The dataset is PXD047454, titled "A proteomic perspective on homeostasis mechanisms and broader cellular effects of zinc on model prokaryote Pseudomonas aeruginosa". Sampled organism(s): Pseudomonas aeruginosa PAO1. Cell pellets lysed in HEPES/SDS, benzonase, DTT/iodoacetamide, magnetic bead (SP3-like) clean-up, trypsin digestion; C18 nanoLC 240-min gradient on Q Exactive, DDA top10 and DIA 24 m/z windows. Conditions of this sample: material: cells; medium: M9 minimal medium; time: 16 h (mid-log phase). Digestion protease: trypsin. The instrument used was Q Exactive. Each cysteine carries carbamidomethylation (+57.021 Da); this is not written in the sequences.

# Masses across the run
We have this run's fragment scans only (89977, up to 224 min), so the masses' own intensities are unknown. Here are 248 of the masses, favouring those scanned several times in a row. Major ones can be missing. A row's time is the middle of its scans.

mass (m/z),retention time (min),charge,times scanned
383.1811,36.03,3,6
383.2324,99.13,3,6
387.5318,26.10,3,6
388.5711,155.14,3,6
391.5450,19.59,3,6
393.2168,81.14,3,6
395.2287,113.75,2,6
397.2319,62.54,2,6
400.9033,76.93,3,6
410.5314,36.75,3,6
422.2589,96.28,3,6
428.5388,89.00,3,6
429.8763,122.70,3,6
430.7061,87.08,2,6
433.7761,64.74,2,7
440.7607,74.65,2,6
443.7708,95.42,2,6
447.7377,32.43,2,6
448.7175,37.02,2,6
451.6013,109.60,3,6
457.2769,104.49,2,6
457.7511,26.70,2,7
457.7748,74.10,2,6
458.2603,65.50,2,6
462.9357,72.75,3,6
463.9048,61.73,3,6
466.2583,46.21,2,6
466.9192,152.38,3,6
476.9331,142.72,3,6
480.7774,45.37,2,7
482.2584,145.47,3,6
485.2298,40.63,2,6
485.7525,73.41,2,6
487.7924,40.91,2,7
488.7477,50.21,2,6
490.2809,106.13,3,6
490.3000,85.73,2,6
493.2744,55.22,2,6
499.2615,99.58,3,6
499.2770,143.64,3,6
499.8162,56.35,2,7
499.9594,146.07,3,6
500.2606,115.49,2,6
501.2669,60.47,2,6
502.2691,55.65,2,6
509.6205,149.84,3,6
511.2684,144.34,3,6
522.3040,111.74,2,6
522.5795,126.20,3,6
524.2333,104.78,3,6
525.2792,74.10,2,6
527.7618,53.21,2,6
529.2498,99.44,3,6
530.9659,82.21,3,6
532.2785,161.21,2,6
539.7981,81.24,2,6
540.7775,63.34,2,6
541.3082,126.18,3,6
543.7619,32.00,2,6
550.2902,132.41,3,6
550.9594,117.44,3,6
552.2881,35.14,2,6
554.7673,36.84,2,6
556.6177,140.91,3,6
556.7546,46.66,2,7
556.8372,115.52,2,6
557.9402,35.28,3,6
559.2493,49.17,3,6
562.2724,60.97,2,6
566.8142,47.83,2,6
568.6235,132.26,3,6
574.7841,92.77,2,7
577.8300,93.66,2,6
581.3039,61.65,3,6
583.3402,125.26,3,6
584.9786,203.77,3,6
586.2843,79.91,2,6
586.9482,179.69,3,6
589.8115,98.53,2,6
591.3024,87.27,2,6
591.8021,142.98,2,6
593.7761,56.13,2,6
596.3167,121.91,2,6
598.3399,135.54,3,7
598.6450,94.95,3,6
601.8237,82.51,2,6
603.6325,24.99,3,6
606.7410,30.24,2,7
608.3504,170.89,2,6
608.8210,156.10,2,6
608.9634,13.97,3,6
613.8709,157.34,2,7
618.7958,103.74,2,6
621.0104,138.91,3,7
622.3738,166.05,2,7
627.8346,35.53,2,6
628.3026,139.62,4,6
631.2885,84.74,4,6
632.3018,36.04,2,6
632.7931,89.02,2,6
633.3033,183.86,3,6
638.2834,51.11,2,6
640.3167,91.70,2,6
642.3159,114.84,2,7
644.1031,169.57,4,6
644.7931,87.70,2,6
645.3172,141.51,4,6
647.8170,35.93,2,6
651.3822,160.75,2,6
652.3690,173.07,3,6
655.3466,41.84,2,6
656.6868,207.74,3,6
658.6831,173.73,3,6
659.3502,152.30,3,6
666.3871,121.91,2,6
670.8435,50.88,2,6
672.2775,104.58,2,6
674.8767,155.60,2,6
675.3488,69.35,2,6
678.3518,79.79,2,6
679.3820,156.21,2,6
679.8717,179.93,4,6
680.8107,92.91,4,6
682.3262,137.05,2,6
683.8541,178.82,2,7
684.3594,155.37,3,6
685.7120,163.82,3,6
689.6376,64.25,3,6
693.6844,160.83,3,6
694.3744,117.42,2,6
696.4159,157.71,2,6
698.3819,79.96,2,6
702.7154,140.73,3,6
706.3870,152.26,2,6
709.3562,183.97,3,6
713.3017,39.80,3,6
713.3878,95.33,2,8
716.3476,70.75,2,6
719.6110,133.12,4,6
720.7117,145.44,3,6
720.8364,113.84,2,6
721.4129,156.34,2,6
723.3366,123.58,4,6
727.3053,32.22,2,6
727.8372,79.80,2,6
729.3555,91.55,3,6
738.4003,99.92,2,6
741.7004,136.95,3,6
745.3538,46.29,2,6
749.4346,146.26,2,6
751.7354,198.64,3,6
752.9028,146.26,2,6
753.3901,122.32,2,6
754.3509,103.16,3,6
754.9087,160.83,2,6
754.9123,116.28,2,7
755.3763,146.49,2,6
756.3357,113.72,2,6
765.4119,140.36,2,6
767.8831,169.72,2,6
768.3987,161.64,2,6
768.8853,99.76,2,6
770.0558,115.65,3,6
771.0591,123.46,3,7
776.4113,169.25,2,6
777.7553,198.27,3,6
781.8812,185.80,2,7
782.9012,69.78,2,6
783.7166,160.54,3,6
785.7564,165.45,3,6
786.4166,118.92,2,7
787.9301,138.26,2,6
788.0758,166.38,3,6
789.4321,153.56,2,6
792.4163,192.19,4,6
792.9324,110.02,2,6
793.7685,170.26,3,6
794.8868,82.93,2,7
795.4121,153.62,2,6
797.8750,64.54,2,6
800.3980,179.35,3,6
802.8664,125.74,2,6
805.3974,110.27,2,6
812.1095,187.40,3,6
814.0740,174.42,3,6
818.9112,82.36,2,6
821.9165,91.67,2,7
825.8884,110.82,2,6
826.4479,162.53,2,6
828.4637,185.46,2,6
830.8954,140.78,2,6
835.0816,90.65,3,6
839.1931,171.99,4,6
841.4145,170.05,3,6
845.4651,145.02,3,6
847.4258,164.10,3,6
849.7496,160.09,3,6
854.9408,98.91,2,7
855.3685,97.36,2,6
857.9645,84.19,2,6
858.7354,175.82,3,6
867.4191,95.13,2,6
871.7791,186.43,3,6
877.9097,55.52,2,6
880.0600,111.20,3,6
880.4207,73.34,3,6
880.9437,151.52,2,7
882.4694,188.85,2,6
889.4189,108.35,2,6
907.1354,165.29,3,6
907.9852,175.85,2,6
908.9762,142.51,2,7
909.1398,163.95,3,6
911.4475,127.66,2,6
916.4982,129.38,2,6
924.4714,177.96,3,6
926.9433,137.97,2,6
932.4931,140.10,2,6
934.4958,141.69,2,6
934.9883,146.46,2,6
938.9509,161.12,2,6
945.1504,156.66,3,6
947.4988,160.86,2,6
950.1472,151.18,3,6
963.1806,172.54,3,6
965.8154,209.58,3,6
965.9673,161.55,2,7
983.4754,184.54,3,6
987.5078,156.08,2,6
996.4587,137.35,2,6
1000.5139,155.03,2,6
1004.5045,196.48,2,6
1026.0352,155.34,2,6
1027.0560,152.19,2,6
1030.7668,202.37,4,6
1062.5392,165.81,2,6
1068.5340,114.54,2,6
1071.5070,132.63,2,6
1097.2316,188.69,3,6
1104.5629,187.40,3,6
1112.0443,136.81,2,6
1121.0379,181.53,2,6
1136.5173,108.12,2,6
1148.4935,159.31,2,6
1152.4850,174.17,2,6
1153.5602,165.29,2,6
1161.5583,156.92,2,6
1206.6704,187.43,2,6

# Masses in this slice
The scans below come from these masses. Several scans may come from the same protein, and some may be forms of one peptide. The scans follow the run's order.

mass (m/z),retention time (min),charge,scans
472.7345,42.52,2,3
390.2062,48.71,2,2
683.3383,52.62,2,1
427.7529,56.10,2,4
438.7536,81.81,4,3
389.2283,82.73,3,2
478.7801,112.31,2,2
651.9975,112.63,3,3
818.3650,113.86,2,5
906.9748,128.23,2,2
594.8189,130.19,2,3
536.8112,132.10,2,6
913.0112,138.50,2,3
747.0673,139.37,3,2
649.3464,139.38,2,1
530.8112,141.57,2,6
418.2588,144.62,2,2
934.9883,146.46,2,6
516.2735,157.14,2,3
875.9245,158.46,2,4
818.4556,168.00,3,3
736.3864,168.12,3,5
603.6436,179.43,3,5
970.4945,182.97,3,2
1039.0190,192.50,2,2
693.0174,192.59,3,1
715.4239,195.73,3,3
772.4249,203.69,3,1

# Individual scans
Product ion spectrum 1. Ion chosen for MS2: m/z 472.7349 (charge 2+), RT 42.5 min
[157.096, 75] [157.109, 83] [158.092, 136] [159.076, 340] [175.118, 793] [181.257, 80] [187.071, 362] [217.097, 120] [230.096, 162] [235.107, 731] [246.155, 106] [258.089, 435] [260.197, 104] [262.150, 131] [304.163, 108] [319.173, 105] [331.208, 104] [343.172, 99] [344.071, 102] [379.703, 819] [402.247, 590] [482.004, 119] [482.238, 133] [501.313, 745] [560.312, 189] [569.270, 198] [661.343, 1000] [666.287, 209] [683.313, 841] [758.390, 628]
Proposed sequence: GEPCVAVGR (near certain, 99%)
Source protein: Phosphomannomutase/phosphoglucomutase (CAZ10_32300, A0A231ZZI0)
Interpreted peaks:
ion	m/z
y6	661.343
y7++	379.703
y1	175.118
y5	501.313
y7	758.390
y4	402.247
int PC	258.089
b2	187.071
a2	159.076
int PC-CO	230.096
y1-NH3	158.092
y3	331.208
y1-H2O	157.109
int VG	157.096
Probable second peptide in the scan: DFNSYGSR, 2+, precursor 473.21. Ions: y2 262.150, y3 319.173, y4 482.238, y5 569.270, y6 683.313

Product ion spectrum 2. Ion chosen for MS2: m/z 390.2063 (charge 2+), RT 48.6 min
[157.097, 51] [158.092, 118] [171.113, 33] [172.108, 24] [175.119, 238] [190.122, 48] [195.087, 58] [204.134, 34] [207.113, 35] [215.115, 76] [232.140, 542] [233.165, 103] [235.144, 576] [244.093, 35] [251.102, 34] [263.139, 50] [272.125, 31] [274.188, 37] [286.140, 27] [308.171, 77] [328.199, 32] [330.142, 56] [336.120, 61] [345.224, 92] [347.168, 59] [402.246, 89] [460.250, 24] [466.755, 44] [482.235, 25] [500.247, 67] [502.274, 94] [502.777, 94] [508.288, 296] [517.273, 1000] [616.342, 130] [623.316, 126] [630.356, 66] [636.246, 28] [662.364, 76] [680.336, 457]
Proposed sequence: VGDYLGR (near certain, 98%)
Source protein: Type IV pilus inner membrane component PilP (pilP, G3XCX7)
Interpreted peaks:
ion	m/z
y2	232.140
y6	680.336
y4	508.288
y1	175.119
y5	623.316
y1-NH3	158.092
y3	345.224
y2-NH3	215.115
int GDY	336.120
b2	157.097
int LG	171.113
y3-NH3	328.199
b3	272.125
Probable second peptide in the scan: YVGLDGR, 2+, precursor 390.21. Ions: b2 263.139, y3 347.168, y4 460.250, y5 517.273, y6 616.342

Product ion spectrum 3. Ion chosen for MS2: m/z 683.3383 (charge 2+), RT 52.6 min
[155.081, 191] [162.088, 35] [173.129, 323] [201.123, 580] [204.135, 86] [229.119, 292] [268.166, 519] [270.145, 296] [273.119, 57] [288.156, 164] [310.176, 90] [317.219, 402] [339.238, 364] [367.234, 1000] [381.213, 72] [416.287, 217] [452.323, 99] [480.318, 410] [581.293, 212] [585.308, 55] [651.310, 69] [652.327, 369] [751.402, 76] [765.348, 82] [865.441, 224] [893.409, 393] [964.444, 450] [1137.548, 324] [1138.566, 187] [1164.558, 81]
Proposed sequence: VESGQNVAAEAYK (near certain, 99%)
Source protein: Phosphomannomutase/phosphoglucomutase (CAZ10_32300, A0A231ZZI0)
Interpreted peaks:
ion	m/z
a2	201.123
y6	652.327
y11	1137.548
b2	229.119
y8	865.441
y5	581.293
a3	288.156
y2	310.176
y7	751.402
y3	381.213
int SGQ	273.119
Probable second peptide in the scan: SLSIAGANGSSASSR, 2+, precursor 682.84. Ions: y7 651.310, y8 765.348, y10 893.409, y11 964.444, y13 1164.558

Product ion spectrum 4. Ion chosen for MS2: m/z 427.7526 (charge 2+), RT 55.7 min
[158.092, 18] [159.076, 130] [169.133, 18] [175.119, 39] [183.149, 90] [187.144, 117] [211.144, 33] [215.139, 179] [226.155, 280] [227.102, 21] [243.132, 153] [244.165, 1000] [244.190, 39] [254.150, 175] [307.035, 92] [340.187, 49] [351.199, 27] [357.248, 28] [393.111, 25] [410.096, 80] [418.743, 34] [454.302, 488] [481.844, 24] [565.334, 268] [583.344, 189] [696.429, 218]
Proposed sequence: GTIEPLPK (near certain, 99%)
Source protein: Type IV pilus inner membrane component PilP (pilP, G3XCX7)
Interpreted peaks:
ion	m/z
y2	244.165
y4	454.302
y2-H2O	226.155
y5-H2O	565.334
y6	696.429
y5	583.344
int TI	215.139
b3-H2O	254.150
int IE	243.132
b2	159.076
int TI-CO	187.144
int PL-CO	183.149
int IEP	340.187
parent-H2O++	418.743
int PL	211.144
y3	357.248
int EP	227.102

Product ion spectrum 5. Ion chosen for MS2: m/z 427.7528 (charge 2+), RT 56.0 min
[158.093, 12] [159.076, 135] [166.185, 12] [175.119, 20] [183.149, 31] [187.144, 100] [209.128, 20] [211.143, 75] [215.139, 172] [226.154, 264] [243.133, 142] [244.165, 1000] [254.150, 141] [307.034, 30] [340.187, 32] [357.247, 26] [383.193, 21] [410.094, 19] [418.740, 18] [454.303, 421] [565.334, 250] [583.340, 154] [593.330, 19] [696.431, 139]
Same precursor as scan 4 and at about the same time. Recurring here: scan 4's b2, y2, y3, y4, y5 and y6.
Proposed sequence: GTIEPLPK (near certain, 99%)
Source protein: Type IV pilus inner membrane component PilP (pilP, G3XCX7)
Interpreted peaks:
ion	m/z
y2	244.165
y4	454.303
y2-H2O	226.154
y5-H2O	565.334
int TI	215.139
y5	583.340
int IE	243.133
b3-H2O	254.150
y6	696.431
b2	159.076
int TI-CO	187.144
int PL	211.143
int IEP	340.187
int PL-CO	183.149
y3	357.247
b4-H2O	383.193
b6-H2O	593.330
parent-H2O++	418.740

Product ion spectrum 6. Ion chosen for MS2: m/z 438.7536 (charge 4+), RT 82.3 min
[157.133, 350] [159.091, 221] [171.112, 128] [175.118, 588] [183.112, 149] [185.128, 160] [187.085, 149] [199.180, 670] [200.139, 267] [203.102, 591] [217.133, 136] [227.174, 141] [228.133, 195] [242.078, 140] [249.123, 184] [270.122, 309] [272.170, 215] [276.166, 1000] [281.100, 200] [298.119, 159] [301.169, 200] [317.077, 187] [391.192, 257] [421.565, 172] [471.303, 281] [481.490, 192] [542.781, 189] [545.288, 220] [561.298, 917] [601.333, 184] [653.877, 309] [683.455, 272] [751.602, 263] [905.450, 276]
Proposed sequence: HVSKVFPSLRDTLPR (very likely, 90%)
Source protein: Probable sulfate transporter (PA0103, Q9I729)
Interpreted peaks:
ion	m/z
b5++	276.166
y1	175.118
y2	272.170
y5++	301.169
y5	601.333

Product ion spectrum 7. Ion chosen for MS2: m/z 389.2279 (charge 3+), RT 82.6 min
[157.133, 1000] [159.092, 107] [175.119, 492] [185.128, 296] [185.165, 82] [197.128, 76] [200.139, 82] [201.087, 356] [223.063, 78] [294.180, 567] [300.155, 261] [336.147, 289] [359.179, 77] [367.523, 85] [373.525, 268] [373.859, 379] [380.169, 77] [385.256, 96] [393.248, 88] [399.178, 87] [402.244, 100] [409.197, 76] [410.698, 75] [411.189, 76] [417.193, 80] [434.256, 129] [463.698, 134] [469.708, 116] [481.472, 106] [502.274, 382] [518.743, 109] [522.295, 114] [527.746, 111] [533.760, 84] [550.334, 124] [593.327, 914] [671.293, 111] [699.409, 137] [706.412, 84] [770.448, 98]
Proposed sequence: no peptide assigned

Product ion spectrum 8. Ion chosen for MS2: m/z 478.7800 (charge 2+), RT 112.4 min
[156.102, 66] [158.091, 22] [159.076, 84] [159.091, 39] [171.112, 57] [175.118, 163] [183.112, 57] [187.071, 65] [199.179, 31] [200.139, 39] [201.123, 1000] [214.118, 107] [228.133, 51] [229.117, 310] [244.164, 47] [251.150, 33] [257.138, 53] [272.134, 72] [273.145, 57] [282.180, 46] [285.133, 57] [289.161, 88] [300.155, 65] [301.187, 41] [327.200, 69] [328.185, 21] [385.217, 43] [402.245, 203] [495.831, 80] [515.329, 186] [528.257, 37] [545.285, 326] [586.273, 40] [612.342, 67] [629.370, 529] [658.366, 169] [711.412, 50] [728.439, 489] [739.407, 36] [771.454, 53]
Proposed sequence: DIVNLINR (near certain, 99%)
Source protein: Acetylglutamate kinase (argB, Q9HTN2)
Interpreted peaks:
ion	m/z
a2	201.123
y5	629.370
y6	728.439
b2	229.117
y3	402.245
y4	515.329
y1	175.118
int VN	214.118
y2	289.161
y2-NH3	272.134
int IVN	327.200
y5-NH3	612.342
int NL	228.133
y6-NH3	711.412
y3-NH3	385.217
int NL-CO	200.139
y1-NH3	158.091
b3	328.185

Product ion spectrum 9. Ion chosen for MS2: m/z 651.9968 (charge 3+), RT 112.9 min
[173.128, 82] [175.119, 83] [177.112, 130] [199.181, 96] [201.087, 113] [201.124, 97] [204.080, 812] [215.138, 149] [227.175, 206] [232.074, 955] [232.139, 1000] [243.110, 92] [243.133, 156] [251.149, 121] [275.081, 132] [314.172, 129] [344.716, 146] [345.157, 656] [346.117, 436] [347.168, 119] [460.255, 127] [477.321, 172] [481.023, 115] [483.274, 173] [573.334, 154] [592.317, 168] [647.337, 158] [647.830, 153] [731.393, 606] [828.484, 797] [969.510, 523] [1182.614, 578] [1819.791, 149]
Proposed sequence: CALEAVQGGVTSAHIIDGR (near certain, 99%)
Source protein: Acetylglutamate kinase (argB, Q9HTN2)
Interpreted peaks:
ion	m/z
y2	232.139
b2	232.074
a2	204.080
b3	345.157
y12	1182.614
y9	969.510
int II	227.175
y13-NH3++	647.337
int LE	243.133
y5	573.334
int LE-CO	215.138
int ALE	314.172
y4	460.255
int HI	251.149
y3	347.168
int EA	201.087
int VT	201.124
int II-CO	199.181
int QGG	243.110
y1	175.119
int VT-CO	173.128

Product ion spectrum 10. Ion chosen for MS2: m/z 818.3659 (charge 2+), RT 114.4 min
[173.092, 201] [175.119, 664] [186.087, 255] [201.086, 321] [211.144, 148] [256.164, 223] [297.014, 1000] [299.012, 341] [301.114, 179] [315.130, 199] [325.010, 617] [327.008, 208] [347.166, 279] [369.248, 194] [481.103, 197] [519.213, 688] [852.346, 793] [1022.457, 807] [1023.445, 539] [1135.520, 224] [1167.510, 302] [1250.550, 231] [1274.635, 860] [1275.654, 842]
Proposed sequence: AENADLGLAFDGDGDR (near certain, 99%)
Source protein: Phosphomannomutase/phosphoglucomutase (CAZ10_32300, A0A231ZZI0)
Interpreted peaks:
ion	m/z
y10	1022.457
y8	852.346
y5	519.213
y1	175.119
b2	201.086
y3	347.166
int NA	186.087
y12	1250.550
y11	1135.520
a2	173.092
b3	315.130
int NAD	301.114

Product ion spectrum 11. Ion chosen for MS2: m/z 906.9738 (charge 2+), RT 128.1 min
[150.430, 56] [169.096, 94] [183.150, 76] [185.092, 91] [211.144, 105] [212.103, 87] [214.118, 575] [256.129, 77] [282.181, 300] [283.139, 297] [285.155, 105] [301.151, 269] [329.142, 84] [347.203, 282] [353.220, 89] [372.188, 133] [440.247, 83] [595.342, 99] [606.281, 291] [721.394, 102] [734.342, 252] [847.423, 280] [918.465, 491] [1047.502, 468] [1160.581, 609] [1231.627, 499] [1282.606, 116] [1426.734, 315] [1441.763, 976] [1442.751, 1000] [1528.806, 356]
Proposed sequence: AAAASPLALEALQSGDATR (near certain, 99%)
Source protein: Phosphomannomutase/phosphoglucomutase (CAZ10_32300, A0A231ZZI0)
Interpreted peaks:
ion	m/z
y14	1441.763
y11	1160.581
b3	214.118
y12	1231.627
y9	918.465
y10	1047.502
y15	1528.806
int PLA	282.181
y6	606.281
y3	347.203
y8	847.423
int AAAS	301.151
y7	734.342
b5	372.188
int PL	211.144
b4	285.155
y14++	721.394
int PLALEA	595.342
int SP	185.092
int ASP	256.129
int PL-CO	183.150

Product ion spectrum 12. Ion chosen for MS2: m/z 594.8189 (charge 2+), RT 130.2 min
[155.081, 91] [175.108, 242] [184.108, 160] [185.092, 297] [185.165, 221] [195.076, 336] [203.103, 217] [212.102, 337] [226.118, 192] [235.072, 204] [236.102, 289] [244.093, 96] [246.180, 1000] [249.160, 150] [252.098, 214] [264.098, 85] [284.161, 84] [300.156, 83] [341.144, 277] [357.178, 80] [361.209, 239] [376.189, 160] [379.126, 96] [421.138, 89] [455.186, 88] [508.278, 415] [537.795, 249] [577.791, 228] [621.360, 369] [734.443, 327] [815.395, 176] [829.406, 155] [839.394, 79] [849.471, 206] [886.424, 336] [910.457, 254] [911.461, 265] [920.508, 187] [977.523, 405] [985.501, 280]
Proposed sequence: NPGADIIFDVK (near certain, 99%)
Source protein: Phosphomannomutase/phosphoglucomutase (CAZ10_32300, A0A231ZZI0)
Interpreted peaks:
ion	m/z
y2	246.180
y4	508.278
y9	977.523
y5	621.360
b2	212.102
b2-NH3	195.076
y6	734.443
int PGAD	341.144
y10++	537.795
y3	361.209
b3-NH3	252.098
y7	849.471
int PGA	226.118
y8	920.508
int IFD	376.189
a2	184.108
int GAD	244.093
int PG	155.081
b5	455.186
int ADI	300.156
int GADI	357.178

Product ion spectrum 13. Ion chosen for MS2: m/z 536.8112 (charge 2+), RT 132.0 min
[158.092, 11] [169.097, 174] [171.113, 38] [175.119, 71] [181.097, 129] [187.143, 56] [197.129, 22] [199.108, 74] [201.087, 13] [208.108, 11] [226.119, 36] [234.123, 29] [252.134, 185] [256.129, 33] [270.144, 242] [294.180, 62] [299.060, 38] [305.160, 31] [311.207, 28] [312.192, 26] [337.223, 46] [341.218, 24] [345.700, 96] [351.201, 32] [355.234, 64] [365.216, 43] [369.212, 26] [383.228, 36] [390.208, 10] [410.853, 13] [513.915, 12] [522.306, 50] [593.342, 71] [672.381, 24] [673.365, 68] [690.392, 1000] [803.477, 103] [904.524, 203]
Proposed sequence: APTLPASIFR (near certain, 99%)
Source protein: Phosphomannomutase/phosphoglucomutase (CAZ10_32300, A0A231ZZI0)
Interpreted peaks:
ion	m/z
y6	690.392
b3	270.144
y8	904.524
b3-H2O	252.134
b2	169.097
int PT-H2O	181.097
y7	803.477
y6++	345.700
int PT	199.108
y1	175.119
y5	593.342
y6-NH3	673.365
a4	355.234
int PTL-H2O	294.180
y4	522.306
b4-H2O	365.216
int PT-CO	171.113
b4	383.228
int PAS	256.129
y2-NH3	305.160
int PTL	312.192
int LPAS	369.212
y6-H2O	672.381
y1-NH3	158.092

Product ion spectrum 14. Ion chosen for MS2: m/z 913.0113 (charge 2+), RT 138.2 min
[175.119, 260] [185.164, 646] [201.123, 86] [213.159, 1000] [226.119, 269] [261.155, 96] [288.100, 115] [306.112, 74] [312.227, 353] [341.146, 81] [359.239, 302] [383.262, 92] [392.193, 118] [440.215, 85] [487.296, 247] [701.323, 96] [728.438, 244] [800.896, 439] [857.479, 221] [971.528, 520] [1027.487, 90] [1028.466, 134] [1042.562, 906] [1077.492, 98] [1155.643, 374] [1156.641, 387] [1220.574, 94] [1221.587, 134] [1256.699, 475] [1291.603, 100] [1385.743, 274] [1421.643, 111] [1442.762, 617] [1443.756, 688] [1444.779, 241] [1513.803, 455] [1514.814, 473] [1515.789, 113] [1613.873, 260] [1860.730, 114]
Proposed sequence: IVVAGETLANEQIQALR (near certain, 99%)
Source protein: Phosphomannomutase/phosphoglucomutase (CAZ10_32300, A0A231ZZI0)
Interpreted peaks:
ion	m/z
b2	213.159
y9	1042.562
y13 isotope	1443.756
a2	185.164
y13	1442.762
y8	971.528
y11	1256.699
y14 isotope	1514.814
y14	1513.803
y10 isotope	1156.641
y10	1155.643
b3	312.227
y3	359.239
y12	1385.743
y1	175.119
y4	487.296
y6	728.438
y7	857.479
b4	383.262

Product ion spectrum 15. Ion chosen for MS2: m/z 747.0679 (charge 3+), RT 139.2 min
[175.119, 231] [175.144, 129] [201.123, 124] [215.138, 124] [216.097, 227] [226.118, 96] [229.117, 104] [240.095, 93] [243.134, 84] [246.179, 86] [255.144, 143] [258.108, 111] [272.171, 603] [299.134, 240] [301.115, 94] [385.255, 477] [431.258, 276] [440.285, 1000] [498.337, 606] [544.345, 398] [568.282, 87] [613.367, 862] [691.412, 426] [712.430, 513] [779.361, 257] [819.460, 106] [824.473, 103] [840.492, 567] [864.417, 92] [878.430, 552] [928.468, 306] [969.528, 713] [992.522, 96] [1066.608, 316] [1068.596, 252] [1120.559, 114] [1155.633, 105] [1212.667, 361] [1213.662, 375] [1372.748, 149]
Proposed sequence: IEKNDLASGVGSVEQVDILPR (near certain, 99%)
Source protein: Phosphomannomutase/phosphoglucomutase (CAZ10_32300, A0A231ZZI0)
Interpreted peaks:
ion	m/z
y5	613.367
y8	969.528
y4	498.337
y2	272.171
y7	840.492
y6	712.430
y3	385.255
y11 isotope	1213.662
y11	1212.667
b9	928.468
y9	1068.596
y1	175.119
int ASG	216.097
y2-NH3	255.144
int DL-CO	201.123
a2	215.138
int EQ	258.108
y10	1155.633
int DL	229.117
int EQ-H2O	240.095
b2	243.134

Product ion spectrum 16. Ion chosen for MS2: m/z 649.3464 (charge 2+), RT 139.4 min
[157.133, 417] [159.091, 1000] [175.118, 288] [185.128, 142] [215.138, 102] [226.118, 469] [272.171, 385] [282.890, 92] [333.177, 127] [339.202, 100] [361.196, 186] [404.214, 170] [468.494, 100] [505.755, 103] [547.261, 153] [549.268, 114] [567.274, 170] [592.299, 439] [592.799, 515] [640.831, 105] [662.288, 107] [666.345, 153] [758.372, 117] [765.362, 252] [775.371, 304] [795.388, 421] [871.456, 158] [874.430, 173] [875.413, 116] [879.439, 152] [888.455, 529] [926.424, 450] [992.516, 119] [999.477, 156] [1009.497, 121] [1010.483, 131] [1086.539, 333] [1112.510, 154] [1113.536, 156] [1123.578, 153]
Proposed sequence: AIPQLIDGEWR (near certain, 99%)
Source protein: methylmalonate-semialdehyde dehydrogenase (CoA acylating) (PA0747, Q9I5I2)
Interpreted peaks:
ion	m/z
immonium W	159.091
y7	888.455
a2	157.133
y6	775.371
y1	175.118
y2	361.196
b10	1123.578
y4	547.261
b2	185.128
y5	662.288
parent-NH3++	640.831
int IPQ	339.202

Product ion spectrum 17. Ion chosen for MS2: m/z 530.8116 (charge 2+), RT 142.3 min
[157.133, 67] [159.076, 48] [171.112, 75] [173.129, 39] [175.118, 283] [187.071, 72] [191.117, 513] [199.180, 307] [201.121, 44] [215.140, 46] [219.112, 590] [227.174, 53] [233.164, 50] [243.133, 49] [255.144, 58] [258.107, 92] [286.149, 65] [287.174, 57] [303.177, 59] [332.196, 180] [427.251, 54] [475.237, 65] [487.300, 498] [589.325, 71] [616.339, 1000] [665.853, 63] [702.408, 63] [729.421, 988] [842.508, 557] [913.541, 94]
Proposed sequence: FAIIEALQR (near certain, 99%)
Source protein: Phosphomannomutase/phosphoglucomutase (CAZ10_32300, A0A231ZZI0)
Interpreted peaks:
ion	m/z
y5	616.339
y6	729.421
b2	219.112
y7	842.508
a2	191.117
y4	487.300
int II-CO	199.180
y1	175.118
b3	332.196
y8	913.541
y2-NH3	286.149
y2	303.177
int AIIE	427.251
int II	227.174
int IE	243.133
int IE-CO	215.140

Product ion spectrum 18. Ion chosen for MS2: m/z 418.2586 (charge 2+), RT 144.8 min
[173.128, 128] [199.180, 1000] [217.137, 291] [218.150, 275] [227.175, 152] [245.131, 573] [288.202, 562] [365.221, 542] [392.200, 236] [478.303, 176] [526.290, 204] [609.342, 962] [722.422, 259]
Proposed sequence: LLMLFAK (near certain, 99%)
Source protein: Phosphomannomutase/phosphoglucomutase (CAZ10_32300, A0A231ZZI0)
Interpreted peaks:
ion	m/z
a2	199.180
y5	609.342
int LM	245.131
y3	365.221
int LM-CO	217.137
y2	218.150
y6	722.422
int MLF	392.200
y4	478.303
b2	227.175

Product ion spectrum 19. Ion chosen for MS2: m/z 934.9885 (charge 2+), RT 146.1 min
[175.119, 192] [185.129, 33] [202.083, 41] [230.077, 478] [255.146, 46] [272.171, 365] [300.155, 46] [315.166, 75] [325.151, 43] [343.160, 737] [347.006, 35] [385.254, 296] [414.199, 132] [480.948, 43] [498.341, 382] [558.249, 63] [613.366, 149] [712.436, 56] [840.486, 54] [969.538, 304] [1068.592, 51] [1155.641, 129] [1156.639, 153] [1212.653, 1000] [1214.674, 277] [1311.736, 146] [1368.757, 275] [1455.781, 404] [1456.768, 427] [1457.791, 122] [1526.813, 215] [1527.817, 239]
Compared with scan 15, the neutral mass is about 370.22 Da lighter. Recurring here: scan 15's y4, y5, y6, y7, y8, y9, y10 and y11. Shifted by that mass: that scan's b9 to 558.249 (b6 here).
Proposed sequence: NDLASGVGSVEQVDILPR (near certain, 99%)
Source protein: Phosphomannomutase/phosphoglucomutase (CAZ10_32300, A0A231ZZI0)
Interpreted peaks:
ion	m/z
y11	1212.653
b3	343.160
b2	230.077
y14	1455.781
y4	498.341
y2	272.171
y8	969.538
y3	385.254
y13	1368.757
y15 isotope	1527.817
y15	1526.813
y1	175.119
y10 isotope	1156.639
y5	613.366
y12	1311.736
b4	414.199
y10	1155.641
a3	315.166
b6	558.249
y6	712.436
y7	840.486
y9	1068.592
int DLA	300.155
y2-NH3	255.146
b3-H2O	325.151
a2	202.083
int LA	185.129

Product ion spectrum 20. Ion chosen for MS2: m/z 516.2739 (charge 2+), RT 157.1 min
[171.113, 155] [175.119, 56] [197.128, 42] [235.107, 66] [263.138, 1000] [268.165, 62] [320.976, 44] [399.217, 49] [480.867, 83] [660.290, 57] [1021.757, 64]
Proposed sequence: AVDSSLPVPF (toss-up, 60%); none of these (toss-up, 40%)
Source protein: Phosphomannomutase/phosphoglucomutase (CAZ10_32300, A0A231ZZI0), if the peptide is right
Interpreted peaks:
ion	m/z
y2	263.138
b2	171.113
int PV	197.128

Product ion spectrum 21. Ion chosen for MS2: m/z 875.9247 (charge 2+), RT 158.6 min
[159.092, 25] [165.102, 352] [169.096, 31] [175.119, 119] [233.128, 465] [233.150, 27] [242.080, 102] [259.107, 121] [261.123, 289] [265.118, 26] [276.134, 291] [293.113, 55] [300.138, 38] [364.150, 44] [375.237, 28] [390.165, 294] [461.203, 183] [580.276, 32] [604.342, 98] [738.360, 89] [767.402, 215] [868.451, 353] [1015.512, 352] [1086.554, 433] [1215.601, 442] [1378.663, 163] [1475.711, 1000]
Proposed sequence: FQPYEAFTYSAASLR (near certain, 99%)
Source protein: Type IV pilus inner membrane component PilP (pilP, G3XCX7)
Interpreted peaks:
ion	m/z
y13	1475.711
int PY-CO	233.128
y11	1215.601
y10	1086.554
y8	868.451
y9	1015.512
int PYE	390.165
b2	276.134
int PY	261.123
y7	767.402
int PYEA	461.203
y12	1378.663
b2-NH3	259.107
y1	175.119
y6	604.342
y13++	738.360
int YE	293.113
int YEA	364.150
y3	375.237
int TY	265.118

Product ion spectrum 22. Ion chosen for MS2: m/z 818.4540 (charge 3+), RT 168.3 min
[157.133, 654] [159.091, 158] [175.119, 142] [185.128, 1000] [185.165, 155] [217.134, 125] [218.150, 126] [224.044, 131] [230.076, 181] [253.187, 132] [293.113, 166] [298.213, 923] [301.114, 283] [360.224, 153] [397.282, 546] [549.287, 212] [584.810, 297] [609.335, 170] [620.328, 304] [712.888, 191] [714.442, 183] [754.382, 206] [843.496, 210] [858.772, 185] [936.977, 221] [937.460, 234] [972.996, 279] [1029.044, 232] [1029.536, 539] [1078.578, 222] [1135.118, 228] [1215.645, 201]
Proposed sequence: unknown

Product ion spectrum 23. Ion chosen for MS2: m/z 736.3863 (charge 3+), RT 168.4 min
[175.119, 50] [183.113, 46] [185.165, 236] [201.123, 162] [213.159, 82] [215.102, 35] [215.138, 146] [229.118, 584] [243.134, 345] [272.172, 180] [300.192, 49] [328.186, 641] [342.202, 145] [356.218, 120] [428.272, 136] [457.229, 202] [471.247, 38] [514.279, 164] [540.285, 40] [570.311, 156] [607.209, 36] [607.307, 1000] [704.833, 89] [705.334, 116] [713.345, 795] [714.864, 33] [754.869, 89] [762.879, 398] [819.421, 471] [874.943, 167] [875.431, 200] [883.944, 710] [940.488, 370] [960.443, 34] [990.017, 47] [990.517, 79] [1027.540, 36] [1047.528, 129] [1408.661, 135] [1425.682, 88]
Proposed sequence: IDVIEIVPDGEGNWLERPR (near certain, 99%)
Source protein: Type IV pilus inner membrane component PilP (pilP, G3XCX7)
Interpreted peaks:
ion	m/z
y10++	607.307
y12++	713.345
y15++	883.944
b3	328.186
b2	229.118
y14++	819.421
y13++	762.879
y16++	940.488
int IE	243.134
int VI-CO	185.165
int DVIE	457.229
y15-NH3++	875.431
y2	272.172
y15-H2O++	874.943
y8++	514.279
a2	201.123
b5	570.311
int IE-CO	215.138
int VIE	342.202
y3	428.272
y12-NH3	1408.661
y18++	1047.528
int IEI	356.218
y12-NH3++ isotope	705.334
y12-NH3++	704.833
y12	1425.682
int VI	213.159
y17++ isotope	990.517
y1	175.119
a3	300.192
y17++	990.017
y4-NH3	540.285
y8	1027.540
int DV	215.102

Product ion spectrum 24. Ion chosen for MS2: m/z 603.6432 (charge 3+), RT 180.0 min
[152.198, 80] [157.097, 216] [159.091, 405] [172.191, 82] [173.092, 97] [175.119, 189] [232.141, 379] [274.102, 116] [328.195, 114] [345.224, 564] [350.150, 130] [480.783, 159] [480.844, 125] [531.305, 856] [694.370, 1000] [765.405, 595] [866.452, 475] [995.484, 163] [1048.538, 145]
Proposed sequence: GVVGDTLTAETAYWIGR (near certain, 99%)
Source protein: Phosphomannomutase/phosphoglucomutase (CAZ10_32300, A0A231ZZI0)
Interpreted peaks:
ion	m/z
y5	694.370
y4	531.305
y6	765.405
y3	345.224
y7	866.452
immonium W	159.091
y2	232.141
b2	157.097
y1	175.119
y8	995.484
int YW	350.150
int GDT	274.102
y3-NH3	328.195
int TA	173.092

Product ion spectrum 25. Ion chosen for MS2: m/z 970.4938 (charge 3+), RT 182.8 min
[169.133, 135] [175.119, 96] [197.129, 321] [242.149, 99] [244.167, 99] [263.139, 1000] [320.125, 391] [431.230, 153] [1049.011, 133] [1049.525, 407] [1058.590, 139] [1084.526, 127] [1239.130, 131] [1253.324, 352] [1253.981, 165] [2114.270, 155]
Proposed sequence: GDFIPVIAPIGVGSNGESYNINADLVAGK plus a sodium ion in place of a proton (+21.982 Da), site not determined (toss-up, 40%); none of these (toss-up, 60%)
Source protein: Acetylglutamate kinase (argB, Q9HTN2), if the peptide is right
Interpreted peaks:
ion	m/z
b3	320.125
y21++	1049.011
y25++	1239.130
y22++	1084.526
y5++	244.167

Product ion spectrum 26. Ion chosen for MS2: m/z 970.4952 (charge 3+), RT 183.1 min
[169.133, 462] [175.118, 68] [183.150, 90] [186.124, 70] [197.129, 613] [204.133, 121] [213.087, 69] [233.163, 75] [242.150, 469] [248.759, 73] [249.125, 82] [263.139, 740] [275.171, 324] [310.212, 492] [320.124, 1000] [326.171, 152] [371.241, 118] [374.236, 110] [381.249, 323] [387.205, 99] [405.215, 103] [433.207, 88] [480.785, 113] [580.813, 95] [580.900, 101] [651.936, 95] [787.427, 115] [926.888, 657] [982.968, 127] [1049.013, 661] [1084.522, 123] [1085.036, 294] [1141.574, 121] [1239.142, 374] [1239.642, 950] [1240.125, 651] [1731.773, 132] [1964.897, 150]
Proposed sequence: GDFIPVIAPIGVGSNGESYNINADLVAGK with a sodium ion in place of a proton (+21.982 Da); the site is not settled (toss-up, 40%); none of these (toss-up, 60%)
Source protein: Acetylglutamate kinase (argB, Q9HTN2), if the peptide is right
Interpreted peaks:
ion	m/z
b3	320.124
y25++ isotope	1239.642
y21++	1049.013
int IPV	310.212
y25++	1239.142
y3	275.171
int PVIA	381.249
y22++	1084.522
y2	204.133
y8	787.427
y4	374.236
b4	433.207
y2-H2O	186.124

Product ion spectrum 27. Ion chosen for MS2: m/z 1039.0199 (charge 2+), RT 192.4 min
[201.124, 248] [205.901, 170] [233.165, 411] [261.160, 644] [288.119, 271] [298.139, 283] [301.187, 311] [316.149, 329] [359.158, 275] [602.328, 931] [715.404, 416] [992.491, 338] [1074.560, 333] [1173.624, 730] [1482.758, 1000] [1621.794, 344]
Proposed sequence: VTDAATMDVVEMVLGGQVNK (very likely, 90%)
Source protein: Acetylglutamate kinase (argB, Q9HTN2)
Interpreted peaks:
ion	m/z
y6	602.328
y11	1173.624
y2	261.160
y7	715.404
y10	1074.560
b3	316.149
b3-H2O	298.139
int TDAA	359.158
int TDA	288.119
b2	201.124

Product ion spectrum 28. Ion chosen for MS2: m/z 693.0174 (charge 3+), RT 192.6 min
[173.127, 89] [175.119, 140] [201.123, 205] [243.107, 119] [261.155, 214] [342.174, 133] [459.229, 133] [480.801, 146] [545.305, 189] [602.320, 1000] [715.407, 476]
Same neutral mass as scan 27, at another charge and at about the same time. Shared peaks include scan 27's b2, y2, y6 and y7.
Proposed sequence: VTDAATMDVVEMVLGGQVNK (very likely, 90%)
Source protein: Acetylglutamate kinase (argB, Q9HTN2)
Interpreted peaks:
ion	m/z
y6	602.320
y7	715.407
y2	261.155
b2	201.123
y5	545.305
int QVN	342.174
int VVEM	459.229
int GGQ	243.107
a2	173.127

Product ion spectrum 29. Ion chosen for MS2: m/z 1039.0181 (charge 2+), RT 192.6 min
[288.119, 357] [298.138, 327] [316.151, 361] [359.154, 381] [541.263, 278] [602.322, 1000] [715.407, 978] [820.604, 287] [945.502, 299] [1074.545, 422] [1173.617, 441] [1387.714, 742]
Same precursor as scan 27 and at about the same time. The peaks in common include scan 27's b3, y6, y7, y10 and y11.
Proposed sequence: VTDAATMDVVEMVLGGQVNK (very likely, 90%)
Source protein: Acetylglutamate kinase (argB, Q9HTN2)
Interpreted peaks:
ion	m/z
y6	602.322
y7	715.407
y13	1387.714
y11	1173.617
y10	1074.545
int TDAA	359.154
b3	316.151
int TDA	288.119
b3-H2O	298.138
y9	945.502
b6-H2O	541.263

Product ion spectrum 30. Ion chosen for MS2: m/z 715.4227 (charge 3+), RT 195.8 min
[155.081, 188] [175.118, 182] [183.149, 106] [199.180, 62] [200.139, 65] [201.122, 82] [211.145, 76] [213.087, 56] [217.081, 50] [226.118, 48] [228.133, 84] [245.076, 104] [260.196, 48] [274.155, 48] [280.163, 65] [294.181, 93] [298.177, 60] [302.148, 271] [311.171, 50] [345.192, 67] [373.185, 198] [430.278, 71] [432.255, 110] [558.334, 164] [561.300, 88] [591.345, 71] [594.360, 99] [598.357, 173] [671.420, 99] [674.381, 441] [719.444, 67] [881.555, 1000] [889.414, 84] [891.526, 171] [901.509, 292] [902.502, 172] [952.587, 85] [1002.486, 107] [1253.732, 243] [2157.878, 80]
Proposed sequence: TAKPPVPSLPGFAPLIQALAR (very likely, 90%)
Source protein: Phosphomannomutase/phosphoglucomutase (CAZ10_32300, A0A231ZZI0)
Interpreted peaks:
ion	m/z
y8	881.555
b7-NH3	674.381
int PGF	302.148
y12	1253.732
int PGFA	373.185
b2-H2O	155.081
y1	175.118
b9	891.526
y5	558.334
int LP-CO	183.149
b6	594.360
y6	671.420
int PPV	294.181
y9	952.587
int SL	201.122
int LP	211.145
y4	430.278
int PPVPSL	591.345
int PSL-H2O	280.163
int AK	200.139
int PSL	298.177
Probable second peptide in the scan: DESGFKGPALLQNILESGLR, 3+, precursor 715.38. Ions: b2 245.076, y4 432.255, y5 561.300, y8 901.509, b10 1002.486

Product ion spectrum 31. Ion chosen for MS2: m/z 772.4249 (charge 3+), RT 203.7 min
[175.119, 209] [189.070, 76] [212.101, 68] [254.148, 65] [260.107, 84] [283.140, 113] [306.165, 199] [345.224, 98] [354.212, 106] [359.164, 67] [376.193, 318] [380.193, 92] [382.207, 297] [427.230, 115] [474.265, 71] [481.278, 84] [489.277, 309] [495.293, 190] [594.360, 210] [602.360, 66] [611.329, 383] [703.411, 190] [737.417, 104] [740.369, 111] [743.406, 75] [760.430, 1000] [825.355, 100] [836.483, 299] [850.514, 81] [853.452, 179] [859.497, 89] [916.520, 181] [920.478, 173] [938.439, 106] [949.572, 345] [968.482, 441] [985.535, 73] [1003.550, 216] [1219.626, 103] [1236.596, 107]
Proposed sequence: VPNAVLLEIFTDSGVGTLISNR (near certain, 99%)
Source protein: Acetylglutamate kinase (argB, Q9HTN2)
Interpreted peaks:
ion	m/z
y7	760.430
b9	949.572
y3	376.193
y4	489.277
b8	836.483
b4	382.207
y10	1003.550
b6	594.360
y1	175.119
y6	703.411
int PNAVL	495.293
y9	916.520
int PNA	283.140
a4	354.212
y12	1219.626
y8	859.497
b5	481.278
y7-NH3	743.406
y10-H2O	985.535
int PN	212.101
y3-NH3	359.164
y5	602.360
Probable second peptide in the scan: MGAEAVHELLNAIDLEHEIGR, 3+, precursor 773.06. Ions: b2 189.070, b3 260.107, y3 345.224, y4 474.265, y5 611.329, y6 740.369, b8 825.355, y7 853.452, b9 938.439, y8 968.482, b12 1236.596

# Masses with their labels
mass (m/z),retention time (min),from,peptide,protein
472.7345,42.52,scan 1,GEPCVAVGR,Phosphomannomutase/phosphoglucomutase (A0A231ZZI0)
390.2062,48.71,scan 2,VGDYLGR,pilP
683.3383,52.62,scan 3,VESGQNVAAEAYK,Phosphomannomutase/phosphoglucomutase (A0A231ZZI0)
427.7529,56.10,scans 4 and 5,GTIEPLPK,pilP
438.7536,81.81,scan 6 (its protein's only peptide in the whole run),HVSKVFPSLRDTLPR,Probable sulfate transporter (Q9I729) (rests on one peptide)
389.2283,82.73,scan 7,unassigned,-
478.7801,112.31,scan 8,DIVNLINR,argB
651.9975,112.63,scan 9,CALEAVQGGVTSAHIIDGR,argB
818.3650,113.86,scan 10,AENADLGLAFDGDGDR,Phosphomannomutase/phosphoglucomutase (A0A231ZZI0)
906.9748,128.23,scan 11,AAAASPLALEALQSGDATR,Phosphomannomutase/phosphoglucomutase (A0A231ZZI0)
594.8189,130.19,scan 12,NPGADIIFDVK,Phosphomannomutase/phosphoglucomutase (A0A231ZZI0)
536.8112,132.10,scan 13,APTLPASIFR,Phosphomannomutase/phosphoglucomutase (A0A231ZZI0)
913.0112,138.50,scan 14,IVVAGETLANEQIQALR,Phosphomannomutase/phosphoglucomutase (A0A231ZZI0)
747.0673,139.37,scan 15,IEKNDLASGVGSVEQVDILPR,Phosphomannomutase/phosphoglucomutase (A0A231ZZI0)
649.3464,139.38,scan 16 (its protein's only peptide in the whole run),AIPQLIDGEWR,methylmalonate-semialdehyde dehydrogenase (CoA acylating) (Q9I5I2) (rests on one peptide)
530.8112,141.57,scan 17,FAIIEALQR,Phosphomannomutase/phosphoglucomutase (A0A231ZZI0)
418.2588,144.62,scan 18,LLMLFAK,Phosphomannomutase/phosphoglucomutase (A0A231ZZI0)
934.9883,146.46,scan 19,NDLASGVGSVEQVDILPR,Phosphomannomutase/phosphoglucomutase (A0A231ZZI0)
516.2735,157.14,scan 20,AVDSSLPVPF (uncertain),"Phosphomannomutase/phosphoglucomutase (A0A231ZZI0), if the peptide is right"
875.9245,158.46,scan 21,FQPYEAFTYSAASLR,pilP
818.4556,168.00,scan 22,unassigned,-
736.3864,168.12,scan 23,IDVIEIVPDGEGNWLERPR,pilP
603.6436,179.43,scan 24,GVVGDTLTAETAYWIGR,Phosphomannomutase/phosphoglucomutase (A0A231ZZI0)
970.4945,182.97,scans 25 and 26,GDFIPVIAPIGVGSNGESYNINADLVAGK with a sodium ion in place of a proton (+21.982 Da); the site is not settled (only a guess),"argB, if the peptide is right"
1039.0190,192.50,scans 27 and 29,VTDAATMDVVEMVLGGQVNK,argB
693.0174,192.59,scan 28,VTDAATMDVVEMVLGGQVNK,argB
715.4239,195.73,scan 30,TAKPPVPSLPGFAPLIQALAR,Phosphomannomutase/phosphoglucomutase (A0A231ZZI0)
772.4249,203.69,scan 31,VPNAVLLEIFTDSGVGTLISNR,argB

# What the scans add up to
- Scans 1, 3, 10, 11, 12, 13, 14, 15, 17, 18, 19, 24 and 30: 13 peptides of Phosphomannomutase/phosphoglucomutase (CAZ10_32300, A0A231ZZI0). These scans cover residues 96-114, 160-172, 319-339, 411-420, 426-442, 452-460, 524-540, 543-563, 637-652, 668-674, 680-690 and 791-799 of its 868 residues. Scan 20 may belong here too.
- Scans 2, 4, 5, 21 and 23: 4 peptides of Type IV pilus inner membrane component PilP (pilP, G3XCX7). These scans cover residues 40-62, 129-135 and 148-166 of its 174 residues.
- Scans 8, 9, 27, 28, 29 and 31: 4 peptides of Acetylglutamate kinase (argB, Q9HTN2). These scans cover residues 91-118 and 258-298 of its 301 residues. Scans 25 and 26 may belong here too.